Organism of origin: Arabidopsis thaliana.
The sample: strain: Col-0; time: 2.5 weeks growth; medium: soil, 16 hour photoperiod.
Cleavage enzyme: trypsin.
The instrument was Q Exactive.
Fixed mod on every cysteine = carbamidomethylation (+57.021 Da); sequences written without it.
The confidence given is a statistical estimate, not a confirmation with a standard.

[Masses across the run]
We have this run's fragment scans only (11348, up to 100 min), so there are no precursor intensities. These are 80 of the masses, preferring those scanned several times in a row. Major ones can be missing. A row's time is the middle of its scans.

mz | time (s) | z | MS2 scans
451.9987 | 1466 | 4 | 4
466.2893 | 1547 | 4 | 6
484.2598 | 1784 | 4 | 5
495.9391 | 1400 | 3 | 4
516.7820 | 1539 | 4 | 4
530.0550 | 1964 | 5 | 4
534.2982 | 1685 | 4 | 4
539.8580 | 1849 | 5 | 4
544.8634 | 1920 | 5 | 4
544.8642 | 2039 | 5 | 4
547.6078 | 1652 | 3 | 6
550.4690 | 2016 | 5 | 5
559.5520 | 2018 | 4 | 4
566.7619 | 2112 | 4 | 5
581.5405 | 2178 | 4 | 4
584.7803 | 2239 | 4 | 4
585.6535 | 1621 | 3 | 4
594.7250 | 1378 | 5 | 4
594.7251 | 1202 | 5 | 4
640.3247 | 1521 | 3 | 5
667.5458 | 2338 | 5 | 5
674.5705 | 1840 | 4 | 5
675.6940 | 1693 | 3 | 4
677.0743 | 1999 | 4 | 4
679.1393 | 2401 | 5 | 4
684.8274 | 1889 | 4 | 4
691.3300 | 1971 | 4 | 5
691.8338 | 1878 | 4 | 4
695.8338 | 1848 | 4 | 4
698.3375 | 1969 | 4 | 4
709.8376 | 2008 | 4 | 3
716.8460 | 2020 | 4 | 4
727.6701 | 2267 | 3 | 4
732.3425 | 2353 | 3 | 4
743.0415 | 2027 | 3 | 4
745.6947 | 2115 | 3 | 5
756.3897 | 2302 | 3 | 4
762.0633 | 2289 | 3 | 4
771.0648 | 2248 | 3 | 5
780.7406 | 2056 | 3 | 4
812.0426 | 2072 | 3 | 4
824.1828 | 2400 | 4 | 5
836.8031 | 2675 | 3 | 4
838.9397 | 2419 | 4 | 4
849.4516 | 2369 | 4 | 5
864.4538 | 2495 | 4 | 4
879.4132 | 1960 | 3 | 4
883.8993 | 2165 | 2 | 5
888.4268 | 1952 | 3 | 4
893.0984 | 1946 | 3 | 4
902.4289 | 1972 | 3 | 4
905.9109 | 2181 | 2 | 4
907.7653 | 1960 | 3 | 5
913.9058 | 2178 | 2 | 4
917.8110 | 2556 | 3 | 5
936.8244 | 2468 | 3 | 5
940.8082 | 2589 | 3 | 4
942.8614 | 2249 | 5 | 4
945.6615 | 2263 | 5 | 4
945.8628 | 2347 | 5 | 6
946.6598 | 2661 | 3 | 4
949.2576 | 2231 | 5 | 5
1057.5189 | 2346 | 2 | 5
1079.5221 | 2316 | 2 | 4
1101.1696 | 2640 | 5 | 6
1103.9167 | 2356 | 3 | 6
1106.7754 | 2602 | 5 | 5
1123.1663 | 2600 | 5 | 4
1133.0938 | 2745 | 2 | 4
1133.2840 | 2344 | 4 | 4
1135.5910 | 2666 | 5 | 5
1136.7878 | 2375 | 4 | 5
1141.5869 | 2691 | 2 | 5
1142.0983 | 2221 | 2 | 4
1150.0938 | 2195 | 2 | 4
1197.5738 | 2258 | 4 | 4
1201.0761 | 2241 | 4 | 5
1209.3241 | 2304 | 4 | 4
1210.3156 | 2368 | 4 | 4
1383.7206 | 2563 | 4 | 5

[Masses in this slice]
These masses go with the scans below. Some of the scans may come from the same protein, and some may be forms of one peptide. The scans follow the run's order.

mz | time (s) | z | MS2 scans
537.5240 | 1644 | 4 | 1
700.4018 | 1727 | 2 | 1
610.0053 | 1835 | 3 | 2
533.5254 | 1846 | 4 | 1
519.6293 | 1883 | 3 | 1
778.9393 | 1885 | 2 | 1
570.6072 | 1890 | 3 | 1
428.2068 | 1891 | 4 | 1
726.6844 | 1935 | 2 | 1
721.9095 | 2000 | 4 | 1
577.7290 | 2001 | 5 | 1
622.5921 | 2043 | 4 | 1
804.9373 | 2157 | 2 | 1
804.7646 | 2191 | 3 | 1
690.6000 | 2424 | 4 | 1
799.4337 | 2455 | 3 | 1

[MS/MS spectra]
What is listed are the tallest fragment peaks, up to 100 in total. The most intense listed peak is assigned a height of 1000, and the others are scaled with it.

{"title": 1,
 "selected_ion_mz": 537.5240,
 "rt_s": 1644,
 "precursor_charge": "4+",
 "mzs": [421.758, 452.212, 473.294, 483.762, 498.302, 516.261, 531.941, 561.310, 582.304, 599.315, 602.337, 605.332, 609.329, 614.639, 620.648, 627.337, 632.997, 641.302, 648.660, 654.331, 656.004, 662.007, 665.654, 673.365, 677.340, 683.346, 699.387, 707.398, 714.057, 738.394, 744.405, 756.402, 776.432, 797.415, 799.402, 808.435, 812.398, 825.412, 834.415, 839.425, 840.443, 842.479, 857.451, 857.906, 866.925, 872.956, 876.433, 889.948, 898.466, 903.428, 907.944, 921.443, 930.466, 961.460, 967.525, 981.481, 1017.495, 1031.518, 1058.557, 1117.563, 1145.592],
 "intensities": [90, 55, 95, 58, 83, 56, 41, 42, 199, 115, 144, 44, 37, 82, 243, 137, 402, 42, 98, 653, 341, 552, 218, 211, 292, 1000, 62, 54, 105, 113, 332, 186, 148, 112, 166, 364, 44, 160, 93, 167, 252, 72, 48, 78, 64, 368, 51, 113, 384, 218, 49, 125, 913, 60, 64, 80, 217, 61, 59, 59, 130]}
Best candidate: VSTDESDRLLKM[+15.9949]EETLHK - 0.99
Source protein: Chaperone protein ClpC1, chloroplastic (CLPC1, Q9FI56)
Fragment matches: 452.212 [y(7)++] | 498.302 [y(4)] | 516.261 [y(8)++] | 582.304 [y(14)+++] | 609.329 [y(5)-H2O] | 620.648 [y(15)+++] | 627.337 [y(5)] | 654.331 [y(16)+++] | 683.346 [y(17)+++] | 707.398 [y(11)++] | 756.402 [y(6)] | 776.432 [y(13)-CH4SO++] | 808.435 [y(13)++] | 839.425 [y(7)-CH4SO] | 872.956 [y(14)++] | 898.466 [y(15)-CH4SO++] | 903.428 [y(7)] | 921.443 [y(15)-H2O++] | 930.466 [y(15)++] | 967.525 [y(8)-CH4SO] | 1031.518 [y(8)]

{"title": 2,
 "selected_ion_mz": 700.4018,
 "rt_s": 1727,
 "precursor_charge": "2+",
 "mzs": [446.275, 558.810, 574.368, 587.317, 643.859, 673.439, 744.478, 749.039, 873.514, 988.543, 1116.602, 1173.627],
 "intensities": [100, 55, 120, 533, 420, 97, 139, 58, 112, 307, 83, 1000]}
Best candidate: IIGQDEAVKAISR - 0.99
Source protein: Chaperone protein ClpC1, chloroplastic (CLPC1, Q9FI56)
Fragment matches: 446.275 [y(4)] | 558.810 [y(10)++] | 574.368 [y(5)] | 587.317 [y(11)++] | 643.859 [y(12)++] | 673.439 [y(6)] | 744.478 [y(7)] | 873.514 [y(8)] | 988.543 [y(9)] | 1116.602 [y(10)] | 1173.627 [y(11)]

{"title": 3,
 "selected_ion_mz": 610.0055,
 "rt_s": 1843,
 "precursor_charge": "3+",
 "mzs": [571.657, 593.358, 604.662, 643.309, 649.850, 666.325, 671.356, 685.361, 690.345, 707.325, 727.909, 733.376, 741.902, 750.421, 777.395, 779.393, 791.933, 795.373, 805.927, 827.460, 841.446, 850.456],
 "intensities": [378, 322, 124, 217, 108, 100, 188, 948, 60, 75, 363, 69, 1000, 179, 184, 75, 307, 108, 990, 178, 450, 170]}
Best candidate: DREIELRAEVSAIQAK - 0.90
Source protein: Chaperone protein ClpC1, chloroplastic (CLPC1, Q9FI56)
Fragment matches: 593.358 [y(11)++] | 643.309 [b(5)] | 649.850 [b(11)++] | 685.361 [b(12)++] | 733.376 [b(13)-NH3++] | 741.902 [b(13)++] | 805.927 [b(14)++] | 827.460 [y(8)-H2O] | 841.446 [b(15)++]

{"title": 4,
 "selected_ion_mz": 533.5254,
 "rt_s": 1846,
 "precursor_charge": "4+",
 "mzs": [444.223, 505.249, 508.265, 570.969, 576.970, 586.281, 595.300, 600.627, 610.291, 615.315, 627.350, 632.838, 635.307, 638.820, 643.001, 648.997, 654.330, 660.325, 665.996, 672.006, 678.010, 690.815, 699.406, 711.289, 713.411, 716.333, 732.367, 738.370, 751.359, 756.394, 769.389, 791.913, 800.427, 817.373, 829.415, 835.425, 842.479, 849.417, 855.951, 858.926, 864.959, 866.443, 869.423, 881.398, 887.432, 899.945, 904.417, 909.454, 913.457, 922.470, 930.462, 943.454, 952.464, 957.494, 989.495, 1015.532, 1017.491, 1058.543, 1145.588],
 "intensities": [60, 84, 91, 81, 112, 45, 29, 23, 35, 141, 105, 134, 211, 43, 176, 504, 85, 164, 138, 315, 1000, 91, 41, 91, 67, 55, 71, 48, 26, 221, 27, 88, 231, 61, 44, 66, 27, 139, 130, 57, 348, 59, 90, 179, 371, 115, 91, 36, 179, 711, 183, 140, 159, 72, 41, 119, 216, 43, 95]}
Against scan 1, the neutral mass is about 15.99 Da lighter. Recurring here: that scan's y(5) and y(6). Shifted by that mass, divided by the ion's charge: scan 1's y(7) to 887.432, y(7)++ to 444.223, y(8) to 1015.532, y(8)++ to 508.265, y(11)++ to 699.406.
Best candidate: VSTDESDRLLKMEETLHK - 0.99
Source protein: Chaperone protein ClpC1, chloroplastic (CLPC1, Q9FI56)
Fragment matches: 444.223 [y(7)++] | 508.265 [y(8)++] | 576.970 [y(14)+++] | 615.315 [y(15)+++] | 627.350 [y(5)] | 648.997 [y(16)+++] | 678.010 [y(17)+++] | 699.406 [y(11)++] | 756.394 [y(6)] | 791.913 [y(13)-NH3++] | 800.427 [y(13)++] | 855.951 [y(14)-H2O++] | 858.926 [b(15)-H2O++] | 864.959 [y(14)++] | 869.423 [y(7)-H2O] | 887.432 [y(7)] | 913.457 [y(15)-H2O++] | 922.470 [y(15)++] | 1015.532 [y(8)]

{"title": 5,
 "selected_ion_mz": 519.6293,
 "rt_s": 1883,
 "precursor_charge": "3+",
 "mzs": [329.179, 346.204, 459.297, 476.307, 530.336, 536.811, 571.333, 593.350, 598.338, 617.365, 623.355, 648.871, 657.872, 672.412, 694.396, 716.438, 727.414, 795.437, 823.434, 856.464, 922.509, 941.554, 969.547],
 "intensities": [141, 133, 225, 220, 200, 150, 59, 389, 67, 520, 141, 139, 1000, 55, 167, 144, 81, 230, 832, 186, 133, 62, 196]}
Best candidate: EIELRAEVSAIQAK - 0.99
Source protein: Chaperone protein ClpC1, chloroplastic (CLPC1, Q9FI56)
Fragment matches: 329.179 [y(3)-NH3] | 346.204 [y(3)] | 459.297 [y(4)] | 530.336 [y(5)] | 536.811 [y(10)++] | 593.350 [y(11)++] | 617.365 [y(6)] | 623.355 [b(5)-H2O] | 648.871 [y(12)-H2O++] | 657.872 [y(12)++] | 694.396 [b(6)-H2O] | 716.438 [y(7)] | 823.434 [b(7)-H2O] | 922.509 [b(8)-H2O]

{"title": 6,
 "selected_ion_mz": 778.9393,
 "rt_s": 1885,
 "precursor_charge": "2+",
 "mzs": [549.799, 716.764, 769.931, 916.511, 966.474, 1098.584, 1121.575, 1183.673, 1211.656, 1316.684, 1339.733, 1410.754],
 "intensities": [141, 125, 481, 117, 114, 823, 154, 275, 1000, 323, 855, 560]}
Best candidate: EIELRAEVSAIQAK - 0.90
Source protein: Chaperone protein ClpC1, chloroplastic (CLPC1, Q9FI56)
Fragment matches: 549.799 [b(10)++] | 769.931 [precursor-H2O++] | 916.511 [y(9)] | 1098.584 [b(10)] | 1183.673 [a(11)] | 1211.656 [b(11)] | 1339.733 [b(12)] | 1410.754 [b(13)]

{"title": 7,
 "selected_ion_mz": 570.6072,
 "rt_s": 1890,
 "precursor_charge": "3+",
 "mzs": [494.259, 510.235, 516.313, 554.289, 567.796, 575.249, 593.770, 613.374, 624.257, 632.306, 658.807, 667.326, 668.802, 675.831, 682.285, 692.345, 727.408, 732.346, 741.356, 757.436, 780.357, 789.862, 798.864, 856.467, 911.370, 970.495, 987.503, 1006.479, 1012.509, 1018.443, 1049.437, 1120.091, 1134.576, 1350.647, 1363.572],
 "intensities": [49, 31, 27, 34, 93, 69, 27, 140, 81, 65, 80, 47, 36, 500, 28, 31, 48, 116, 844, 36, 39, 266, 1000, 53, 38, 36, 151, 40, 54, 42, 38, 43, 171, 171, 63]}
Best candidate: LDMSEFMERHTVSK - 0.99
Source protein: Chaperone protein ClpC1, chloroplastic (CLPC1, Q9FI56) (or a close relative)
Fragment matches: 494.259 [y(8)++] | 554.289 [y(5)-NH3] | 567.796 [y(9)++] | 632.306 [y(10)++] | 667.326 [y(11)-NH3++] | 675.831 [y(11)++] | 727.408 [y(6)] | 732.346 [y(12)-H2O++] | 741.356 [y(12)++] | 789.862 [y(13)-H2O++] | 798.864 [y(13)++] | 856.467 [y(7)] | 970.495 [y(8)-NH3] | 987.503 [y(8)] | 1134.576 [y(9)] | 1350.647 [y(11)]

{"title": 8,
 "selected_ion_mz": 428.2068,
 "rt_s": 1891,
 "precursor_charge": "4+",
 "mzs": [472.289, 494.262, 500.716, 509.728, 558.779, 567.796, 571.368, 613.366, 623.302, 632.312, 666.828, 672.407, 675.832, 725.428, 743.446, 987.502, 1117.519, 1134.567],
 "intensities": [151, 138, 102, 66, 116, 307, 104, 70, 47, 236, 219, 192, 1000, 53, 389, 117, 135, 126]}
The same neutral mass as scan 7, in a different charge state and at about the same time. Shared peaks include that scan's y(8), y(8)++, y(9), y(9)++, y(10)++ and y(11)++.
Best candidate: LDMSEFMERHTVSK - 0.90
Source protein: Chaperone protein ClpC1, chloroplastic (CLPC1, Q9FI56) (or a close relative)
Fragment matches: 494.262 [y(8)++] | 558.779 [y(9)-H2O++] | 567.796 [y(9)++] | 623.302 [y(10)-H2O++] | 632.312 [y(10)++] | 666.828 [y(11)-H2O++] | 675.832 [y(11)++] | 987.502 [y(8)] | 1134.567 [y(9)]

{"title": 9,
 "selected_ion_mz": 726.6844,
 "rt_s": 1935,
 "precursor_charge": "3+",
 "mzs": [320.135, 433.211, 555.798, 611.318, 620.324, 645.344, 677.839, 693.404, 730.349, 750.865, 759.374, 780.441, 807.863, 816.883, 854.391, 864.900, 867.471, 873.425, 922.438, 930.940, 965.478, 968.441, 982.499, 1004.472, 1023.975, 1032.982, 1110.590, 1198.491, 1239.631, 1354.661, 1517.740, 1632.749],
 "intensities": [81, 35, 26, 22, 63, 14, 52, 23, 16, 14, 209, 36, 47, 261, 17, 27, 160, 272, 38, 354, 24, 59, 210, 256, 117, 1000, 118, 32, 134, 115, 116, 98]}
Best candidate: IGFDLDYDEKDSSYNRIK - 0.99
Source protein: Chaperone protein ClpC1, chloroplastic (CLPC1, Q9FI56)
Fragment matches: 433.211 [b(4)] | 555.798 [y(9)++] | 611.318 [y(10)-H2O++] | 620.324 [y(10)++] | 677.839 [y(11)++] | 693.404 [y(5)] | 750.865 [y(12)-NH3++] | 759.374 [y(12)++] | 780.441 [y(6)] | 807.863 [y(13)-H2O++] | 816.883 [y(13)++] | 864.900 [y(14)-NH3++] | 867.471 [y(7)] | 873.425 [y(14)++] | 922.438 [y(15)-NH3++] | 930.940 [y(15)++] | 965.478 [y(8)-NH3] | 982.499 [y(8)] | 1004.472 [y(16)++] | 1023.975 [y(17)-H2O++] | 1032.982 [y(17)++] | 1110.590 [y(9)] | 1239.631 [y(10)] | 1354.661 [y(11)] | 1517.740 [y(12)] | 1632.749 [y(13)]

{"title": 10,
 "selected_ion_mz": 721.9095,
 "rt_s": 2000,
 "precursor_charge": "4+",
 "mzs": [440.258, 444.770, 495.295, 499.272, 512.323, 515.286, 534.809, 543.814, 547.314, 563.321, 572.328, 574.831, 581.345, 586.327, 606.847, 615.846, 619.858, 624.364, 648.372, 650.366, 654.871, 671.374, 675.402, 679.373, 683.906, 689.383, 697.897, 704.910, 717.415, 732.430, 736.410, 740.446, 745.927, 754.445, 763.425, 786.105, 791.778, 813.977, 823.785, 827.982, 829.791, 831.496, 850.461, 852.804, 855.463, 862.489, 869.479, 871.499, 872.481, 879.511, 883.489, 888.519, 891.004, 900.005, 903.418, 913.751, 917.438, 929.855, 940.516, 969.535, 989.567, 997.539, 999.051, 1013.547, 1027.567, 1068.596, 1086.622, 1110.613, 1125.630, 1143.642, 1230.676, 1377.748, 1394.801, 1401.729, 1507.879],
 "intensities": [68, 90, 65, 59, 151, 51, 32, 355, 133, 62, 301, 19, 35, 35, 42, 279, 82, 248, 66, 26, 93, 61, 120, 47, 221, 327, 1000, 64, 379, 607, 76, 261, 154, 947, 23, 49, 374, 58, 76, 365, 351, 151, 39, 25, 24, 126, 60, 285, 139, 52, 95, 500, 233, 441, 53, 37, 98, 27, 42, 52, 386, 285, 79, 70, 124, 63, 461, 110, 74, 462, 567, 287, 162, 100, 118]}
Best candidate: VGLKNPNRPIASFIFSGPTGVGKSELAK - 0.99
Source protein: Chaperone protein ClpC1, chloroplastic (CLPC1, Q9FI56) (or a close relative)
Fragment matches: 440.258 [b(8)++] | 444.770 [y(9)++] | 495.295 [b(5)-NH3] | 512.323 [b(5)] | 534.809 [y(11)-H2O++] | 543.814 [y(11)++] | 547.314 [y(5)] | 563.321 [y(12)-H2O++] | 572.328 [y(12)++] | 606.847 [y(13)-H2O++] | 615.846 [y(13)++] | 624.364 [b(12)++] | 675.402 [y(6)] | 689.383 [y(14)++] | 697.897 [b(13)++] | 717.415 [precursor-H2O++++] | 732.430 [y(7)] | 745.927 [y(15)++] | 754.445 [b(14)++] | 791.778 [y(23)+++] | 827.982 [b(15)++] | 829.791 [y(24)+++] | 831.496 [y(8)] | 862.489 [b(8)-NH3] | 871.499 [b(16)++] | 872.481 [y(25)+++] | 879.511 [b(8)] | 888.519 [y(9)] | 891.004 [b(17)-H2O++] | 900.005 [b(17)++] | 989.567 [y(10)] | 999.051 [b(19)++] | 1027.567 [b(20)++] | 1068.596 [y(11)-H2O] | 1086.622 [y(11)] | 1125.630 [y(12)-H2O] | 1143.642 [y(12)] | 1230.676 [y(13)] | 1377.748 [y(14)] | 1394.801 [b(13)] | 1507.879 [b(14)]

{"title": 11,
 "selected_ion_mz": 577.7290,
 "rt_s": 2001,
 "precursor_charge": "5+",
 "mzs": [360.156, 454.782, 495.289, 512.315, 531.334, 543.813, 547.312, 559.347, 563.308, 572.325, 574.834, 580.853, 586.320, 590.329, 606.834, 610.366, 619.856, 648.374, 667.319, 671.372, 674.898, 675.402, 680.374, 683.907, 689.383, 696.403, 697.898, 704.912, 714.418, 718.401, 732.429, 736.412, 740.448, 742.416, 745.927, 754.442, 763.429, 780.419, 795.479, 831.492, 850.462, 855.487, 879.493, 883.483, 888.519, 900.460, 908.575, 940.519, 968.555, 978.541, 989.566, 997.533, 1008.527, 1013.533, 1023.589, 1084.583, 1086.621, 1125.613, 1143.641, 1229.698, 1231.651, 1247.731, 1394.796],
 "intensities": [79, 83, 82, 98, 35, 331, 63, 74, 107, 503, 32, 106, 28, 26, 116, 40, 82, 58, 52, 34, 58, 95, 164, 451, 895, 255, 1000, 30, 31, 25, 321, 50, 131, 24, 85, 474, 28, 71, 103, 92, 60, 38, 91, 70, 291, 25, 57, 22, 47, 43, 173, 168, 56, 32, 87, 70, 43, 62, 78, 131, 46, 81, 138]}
The same neutral mass as scan 10, in a different charge state and at about the same time. Recurring here: scan 10's y(9), y(10), y(11), y(11)++, y(12), y(12)++, y(14)++ and y(15)++.
Best candidate: VGLKNPNRPIASFIFSGPTGVGKSELAK - 0.90
Source protein: Chaperone protein ClpC1, chloroplastic (CLPC1, Q9FI56) (or a close relative)
Fragment matches: 495.289 [y(10)++] | 512.315 [b(5)] | 543.813 [y(11)++] | 547.312 [y(5)] | 563.308 [y(12)-H2O++] | 572.325 [y(12)++] | 580.853 [b(11)++] | 606.834 [y(13)-H2O++] | 675.402 [y(6)] | 680.374 [y(14)-H2O++] | 689.383 [y(14)++] | 697.898 [b(13)++] | 714.418 [y(7)-H2O] | 718.401 [b(21)+++] | 732.429 [y(7)] | 745.927 [y(15)++] | 754.442 [b(14)++] | 831.492 [y(8)] | 888.519 [y(9)] | 989.566 [y(10)] | 1086.621 [y(11)] | 1125.613 [y(12)-H2O] | 1143.641 [y(12)] | 1229.698 [b(12)-H2O] | 1247.731 [b(12)] | 1394.796 [b(13)]

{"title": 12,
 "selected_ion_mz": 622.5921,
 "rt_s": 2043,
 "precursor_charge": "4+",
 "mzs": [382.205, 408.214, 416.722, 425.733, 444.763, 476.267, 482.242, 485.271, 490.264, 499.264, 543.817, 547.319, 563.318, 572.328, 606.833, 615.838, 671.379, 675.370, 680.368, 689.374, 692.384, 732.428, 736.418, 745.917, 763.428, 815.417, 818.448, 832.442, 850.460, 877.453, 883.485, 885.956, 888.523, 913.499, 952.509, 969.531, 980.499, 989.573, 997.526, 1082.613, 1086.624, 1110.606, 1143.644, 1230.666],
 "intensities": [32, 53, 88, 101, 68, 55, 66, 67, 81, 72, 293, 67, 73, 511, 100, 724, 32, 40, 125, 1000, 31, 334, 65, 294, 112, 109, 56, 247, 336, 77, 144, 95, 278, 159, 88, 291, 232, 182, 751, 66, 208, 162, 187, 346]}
Relative to scan 11, this peptide measures about 397.27 Da lighter. The peaks in common include that scan's y(9), y(10), y(11), y(11)++, y(12), y(12)++, y(14)++ and y(15)++. Moved by the same mass, divided by the ion's charge: scan 11's b(12) to 850.460 (b(8) here), b(13) to 997.526 (b(9) here), b(13)++ to 499.264 (b(9)++ here).
Best candidate: NPNRPIASFIFSGPTGVGKSELAK - 0.99
Source protein: Chaperone protein ClpC1, chloroplastic (CLPC1, Q9FI56) (or a close relative)
Fragment matches: 416.722 [b(8)-H2O++] | 425.733 [b(8)++] | 444.763 [y(9)++] | 482.242 [b(4)] | 490.264 [b(9)-H2O++] | 499.264 [b(9)++] | 543.817 [y(11)++] | 547.319 [y(5)] | 563.318 [y(12)-H2O++] | 572.328 [y(12)++] | 606.833 [y(13)-H2O++] | 615.838 [y(13)++] | 675.370 [b(6)-NH3] | 680.368 [y(14)-H2O++] | 689.374 [y(14)++] | 692.384 [b(6)] | 732.428 [y(7)] | 745.917 [y(15)++] | 763.428 [b(7)] | 832.442 [b(8)-H2O] | 850.460 [b(8)] | 888.523 [y(9)] | 969.531 [a(9)] | 980.499 [b(9)-NH3] | 989.573 [y(10)] | 997.526 [b(9)] | 1082.613 [a(10)] | 1086.624 [y(11)] | 1110.606 [b(10)] | 1143.644 [y(12)] | 1230.666 [y(13)]

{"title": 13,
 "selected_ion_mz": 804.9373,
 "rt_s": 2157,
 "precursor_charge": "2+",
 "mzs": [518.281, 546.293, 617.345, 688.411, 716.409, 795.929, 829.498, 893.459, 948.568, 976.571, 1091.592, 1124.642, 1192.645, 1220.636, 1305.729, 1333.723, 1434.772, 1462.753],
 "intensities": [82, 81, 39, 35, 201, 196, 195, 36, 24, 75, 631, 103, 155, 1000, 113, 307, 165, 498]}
Best candidate: RPYSVILFDEIEK - 0.85
Fragment matches: 518.281 [y(4)] | 546.293 [b(9)++] | 688.411 [a(6)] | 716.409 [b(6)] | 795.929 [precursor-H2O++] | 829.498 [b(7)] | 893.459 [y(7)] | 948.568 [a(8)] | 976.571 [b(8)] | 1091.592 [b(9)] | 1192.645 [y(10)] | 1220.636 [b(10)] | 1305.729 [a(11)] | 1333.723 [b(11)] | 1434.772 [y(12)-H2O] | 1462.753 [b(12)]

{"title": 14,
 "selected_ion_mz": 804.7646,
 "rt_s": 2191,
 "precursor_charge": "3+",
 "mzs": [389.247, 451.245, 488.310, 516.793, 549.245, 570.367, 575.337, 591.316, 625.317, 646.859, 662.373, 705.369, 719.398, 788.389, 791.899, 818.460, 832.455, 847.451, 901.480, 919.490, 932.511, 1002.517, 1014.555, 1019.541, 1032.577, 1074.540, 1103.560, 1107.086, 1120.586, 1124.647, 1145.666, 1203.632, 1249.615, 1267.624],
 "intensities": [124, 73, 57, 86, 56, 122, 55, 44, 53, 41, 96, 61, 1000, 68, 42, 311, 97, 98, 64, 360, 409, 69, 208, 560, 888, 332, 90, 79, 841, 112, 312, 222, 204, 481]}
Best candidate: TVDFKNTLLIM[+15.9949]TSNVGSSVIEK - 0.99
Source protein: Chaperone protein ClpC1, chloroplastic (CLPC1, Q9FI56) (or a close relative)
Fragment matches: 451.245 [b(8)-H2O++] | 488.310 [y(4)] | 516.793 [b(9)++] | 575.337 [y(5)] | 591.316 [b(5)] | 625.317 [y(12)-H2O++] | 646.859 [b(11)++] | 662.373 [y(6)] | 705.369 [b(6)] | 719.398 [y(7)] | 788.389 [b(7)-H2O] | 818.460 [y(8)] | 847.451 [b(15)++] | 901.480 [b(8)-H2O] | 919.490 [b(8)] | 932.511 [y(9)] | 1002.517 [y(10)-NH3] | 1014.555 [b(9)-H2O] | 1019.541 [y(10)] | 1032.577 [b(9)] | 1103.560 [y(11)-NH3] | 1120.586 [y(11)] | 1145.666 [b(10)] | 1203.632 [y(12)-CH4SO] | 1249.615 [y(12)-H2O] | 1267.624 [y(12)]

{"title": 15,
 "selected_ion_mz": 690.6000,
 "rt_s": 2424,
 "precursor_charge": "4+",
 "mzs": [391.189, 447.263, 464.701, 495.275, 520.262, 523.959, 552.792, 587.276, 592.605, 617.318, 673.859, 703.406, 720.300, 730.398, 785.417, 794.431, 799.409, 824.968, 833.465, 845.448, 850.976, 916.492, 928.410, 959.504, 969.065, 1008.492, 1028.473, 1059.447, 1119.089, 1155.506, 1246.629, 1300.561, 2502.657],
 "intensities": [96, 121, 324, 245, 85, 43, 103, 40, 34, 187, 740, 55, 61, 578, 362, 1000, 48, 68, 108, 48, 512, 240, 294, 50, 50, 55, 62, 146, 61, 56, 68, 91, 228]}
Best candidate: AHPDVFNM[+15.9949]MLQILEDGRLTDSKGR - 0.90
Source protein: Chaperone protein ClpC1, chloroplastic (CLPC1, Q9FI56) (or a close relative)
Fragment matches: 391.189 [b(7)++] | 447.263 [y(4)] | 464.701 [b(8)++] | 495.275 [y(9)++] | 552.792 [y(10)++] | 617.318 [y(11)++] | 673.859 [y(12)++] | 730.398 [y(13)++] | 785.417 [y(14)-H2O++] | 794.431 [y(14)++] | 850.976 [y(15)++] | 916.492 [y(16)++] | 928.410 [b(8)] | 1059.447 [b(9)] | 1155.506 [b(10)-NH3] | 1300.561 [b(11)]

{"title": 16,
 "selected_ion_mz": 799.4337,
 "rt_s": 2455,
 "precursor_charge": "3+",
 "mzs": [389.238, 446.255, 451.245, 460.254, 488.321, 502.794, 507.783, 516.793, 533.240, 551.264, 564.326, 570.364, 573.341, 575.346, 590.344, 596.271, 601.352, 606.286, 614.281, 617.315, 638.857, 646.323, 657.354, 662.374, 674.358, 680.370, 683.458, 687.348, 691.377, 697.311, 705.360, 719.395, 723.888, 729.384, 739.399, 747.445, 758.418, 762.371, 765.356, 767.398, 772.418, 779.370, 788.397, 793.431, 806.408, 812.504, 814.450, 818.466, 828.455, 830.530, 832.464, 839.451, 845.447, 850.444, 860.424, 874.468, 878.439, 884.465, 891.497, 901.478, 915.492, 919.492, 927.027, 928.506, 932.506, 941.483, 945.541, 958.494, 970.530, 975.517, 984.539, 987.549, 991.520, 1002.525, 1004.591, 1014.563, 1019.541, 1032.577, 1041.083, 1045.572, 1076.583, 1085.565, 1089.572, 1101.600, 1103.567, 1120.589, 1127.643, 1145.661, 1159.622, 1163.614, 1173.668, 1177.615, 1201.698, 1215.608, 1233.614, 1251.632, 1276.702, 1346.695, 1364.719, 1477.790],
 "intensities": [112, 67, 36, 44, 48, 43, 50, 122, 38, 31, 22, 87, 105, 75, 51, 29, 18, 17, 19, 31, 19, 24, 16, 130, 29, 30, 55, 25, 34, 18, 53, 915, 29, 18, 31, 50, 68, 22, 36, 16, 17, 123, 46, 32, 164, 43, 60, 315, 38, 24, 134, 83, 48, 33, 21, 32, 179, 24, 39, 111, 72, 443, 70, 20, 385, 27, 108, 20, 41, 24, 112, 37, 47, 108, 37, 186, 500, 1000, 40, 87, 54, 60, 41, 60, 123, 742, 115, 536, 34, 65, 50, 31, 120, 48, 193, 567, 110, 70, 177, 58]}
Relative to scan 14, this peptide measures about 15.99 Da lighter. Recurring here: that scan's b(10), y(5), y(6), y(7), y(8), y(9), y(10) and y(11). Shifted by that mass, divided by the ion's charge: that scan's b(11)++ to 638.857, b(15)++ to 839.451, y(12) to 1251.632.
Best candidate: TVDFKNTLLIMTSNVGSSVIEK - 0.99
Source protein: Chaperone protein ClpC1, chloroplastic (CLPC1, Q9FI56) (or a close relative)
Fragment matches: 389.238 [y(3)] | 451.245 [b(8)-H2O++] | 460.254 [b(8)++] | 507.783 [b(9)-H2O++] | 516.793 [b(9)++] | 564.326 [b(10)-H2O++] | 575.346 [y(5)] | 617.315 [y(12)-H2O++] | 638.857 [b(11)++] | 662.374 [y(6)] | 680.370 [b(12)-H2O++] | 687.348 [b(6)-H2O] | 705.360 [b(6)] | 719.395 [y(7)] | 723.888 [b(13)-H2O++] | 739.399 [y(14)++] | 788.397 [b(7)-H2O] | 793.431 [precursor-H2O+++] | 806.408 [b(7)] | 818.466 [y(8)] | 839.451 [b(15)++] | 891.497 [a(8)] | 901.478 [b(8)-H2O] | 919.492 [b(8)] | 932.506 [y(9)] | 1014.563 [b(9)-H2O] | 1019.541 [y(10)] | 1032.577 [b(9)] | 1041.083 [y(19)++] | 1089.572 [y(20)-H2O++] | 1103.567 [y(11)-NH3] | 1120.589 [y(11)] | 1127.643 [b(10)-H2O] | 1145.661 [b(10)] | 1233.614 [y(12)-H2O] | 1251.632 [y(12)] | 1276.702 [b(11)] | 1346.695 [y(13)-H2O] | 1364.719 [y(13)] | 1477.790 [y(14)]

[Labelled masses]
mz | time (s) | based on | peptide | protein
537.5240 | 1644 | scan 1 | VSTDESDRLLKM[+15.9949]EETLHK | CLPC1
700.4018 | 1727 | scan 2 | IIGQDEAVKAISR | CLPC1
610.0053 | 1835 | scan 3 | DREIELRAEVSAIQAK | CLPC1
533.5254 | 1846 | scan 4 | VSTDESDRLLKMEETLHK | CLPC1
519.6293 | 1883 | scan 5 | EIELRAEVSAIQAK | CLPC1
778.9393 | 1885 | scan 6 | EIELRAEVSAIQAK | CLPC1
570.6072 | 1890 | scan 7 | LDMSEFMERHTVSK | CLPC1 (or a close relative)
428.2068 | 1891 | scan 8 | LDMSEFMERHTVSK | CLPC1 (or a close relative)
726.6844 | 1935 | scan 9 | IGFDLDYDEKDSSYNRIK | CLPC1
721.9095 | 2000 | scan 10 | VGLKNPNRPIASFIFSGPTGVGKSELAK | CLPC1 (or a close relative)
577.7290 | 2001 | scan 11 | VGLKNPNRPIASFIFSGPTGVGKSELAK | CLPC1 (or a close relative)
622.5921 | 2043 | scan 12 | NPNRPIASFIFSGPTGVGKSELAK | CLPC1 (or a close relative)
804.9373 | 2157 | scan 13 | RPYSVILFDEIEK | -
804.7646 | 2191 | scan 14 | TVDFKNTLLIM[+15.9949]TSNVGSSVIEK | CLPC1 (or a close relative)
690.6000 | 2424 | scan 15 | AHPDVFNM[+15.9949]MLQILEDGRLTDSKGR | CLPC1 (or a close relative)
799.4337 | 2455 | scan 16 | TVDFKNTLLIMTSNVGSSVIEK | CLPC1 (or a close relative)

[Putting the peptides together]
- Scans 1, 2, 3, 4, 5, 6, 7, 8, 9, 10, 11, 12, 14, 15 and 16: 10 peptides of Chaperone protein ClpC1, chloroplastic (CLPC1, Q9FI56). These scans cover residues 538-553, 591-608, 610-622, 629-656, 672-685, 722-767 and 772-789 of its 929 residues. 5 of the peptides could also come from a close relative.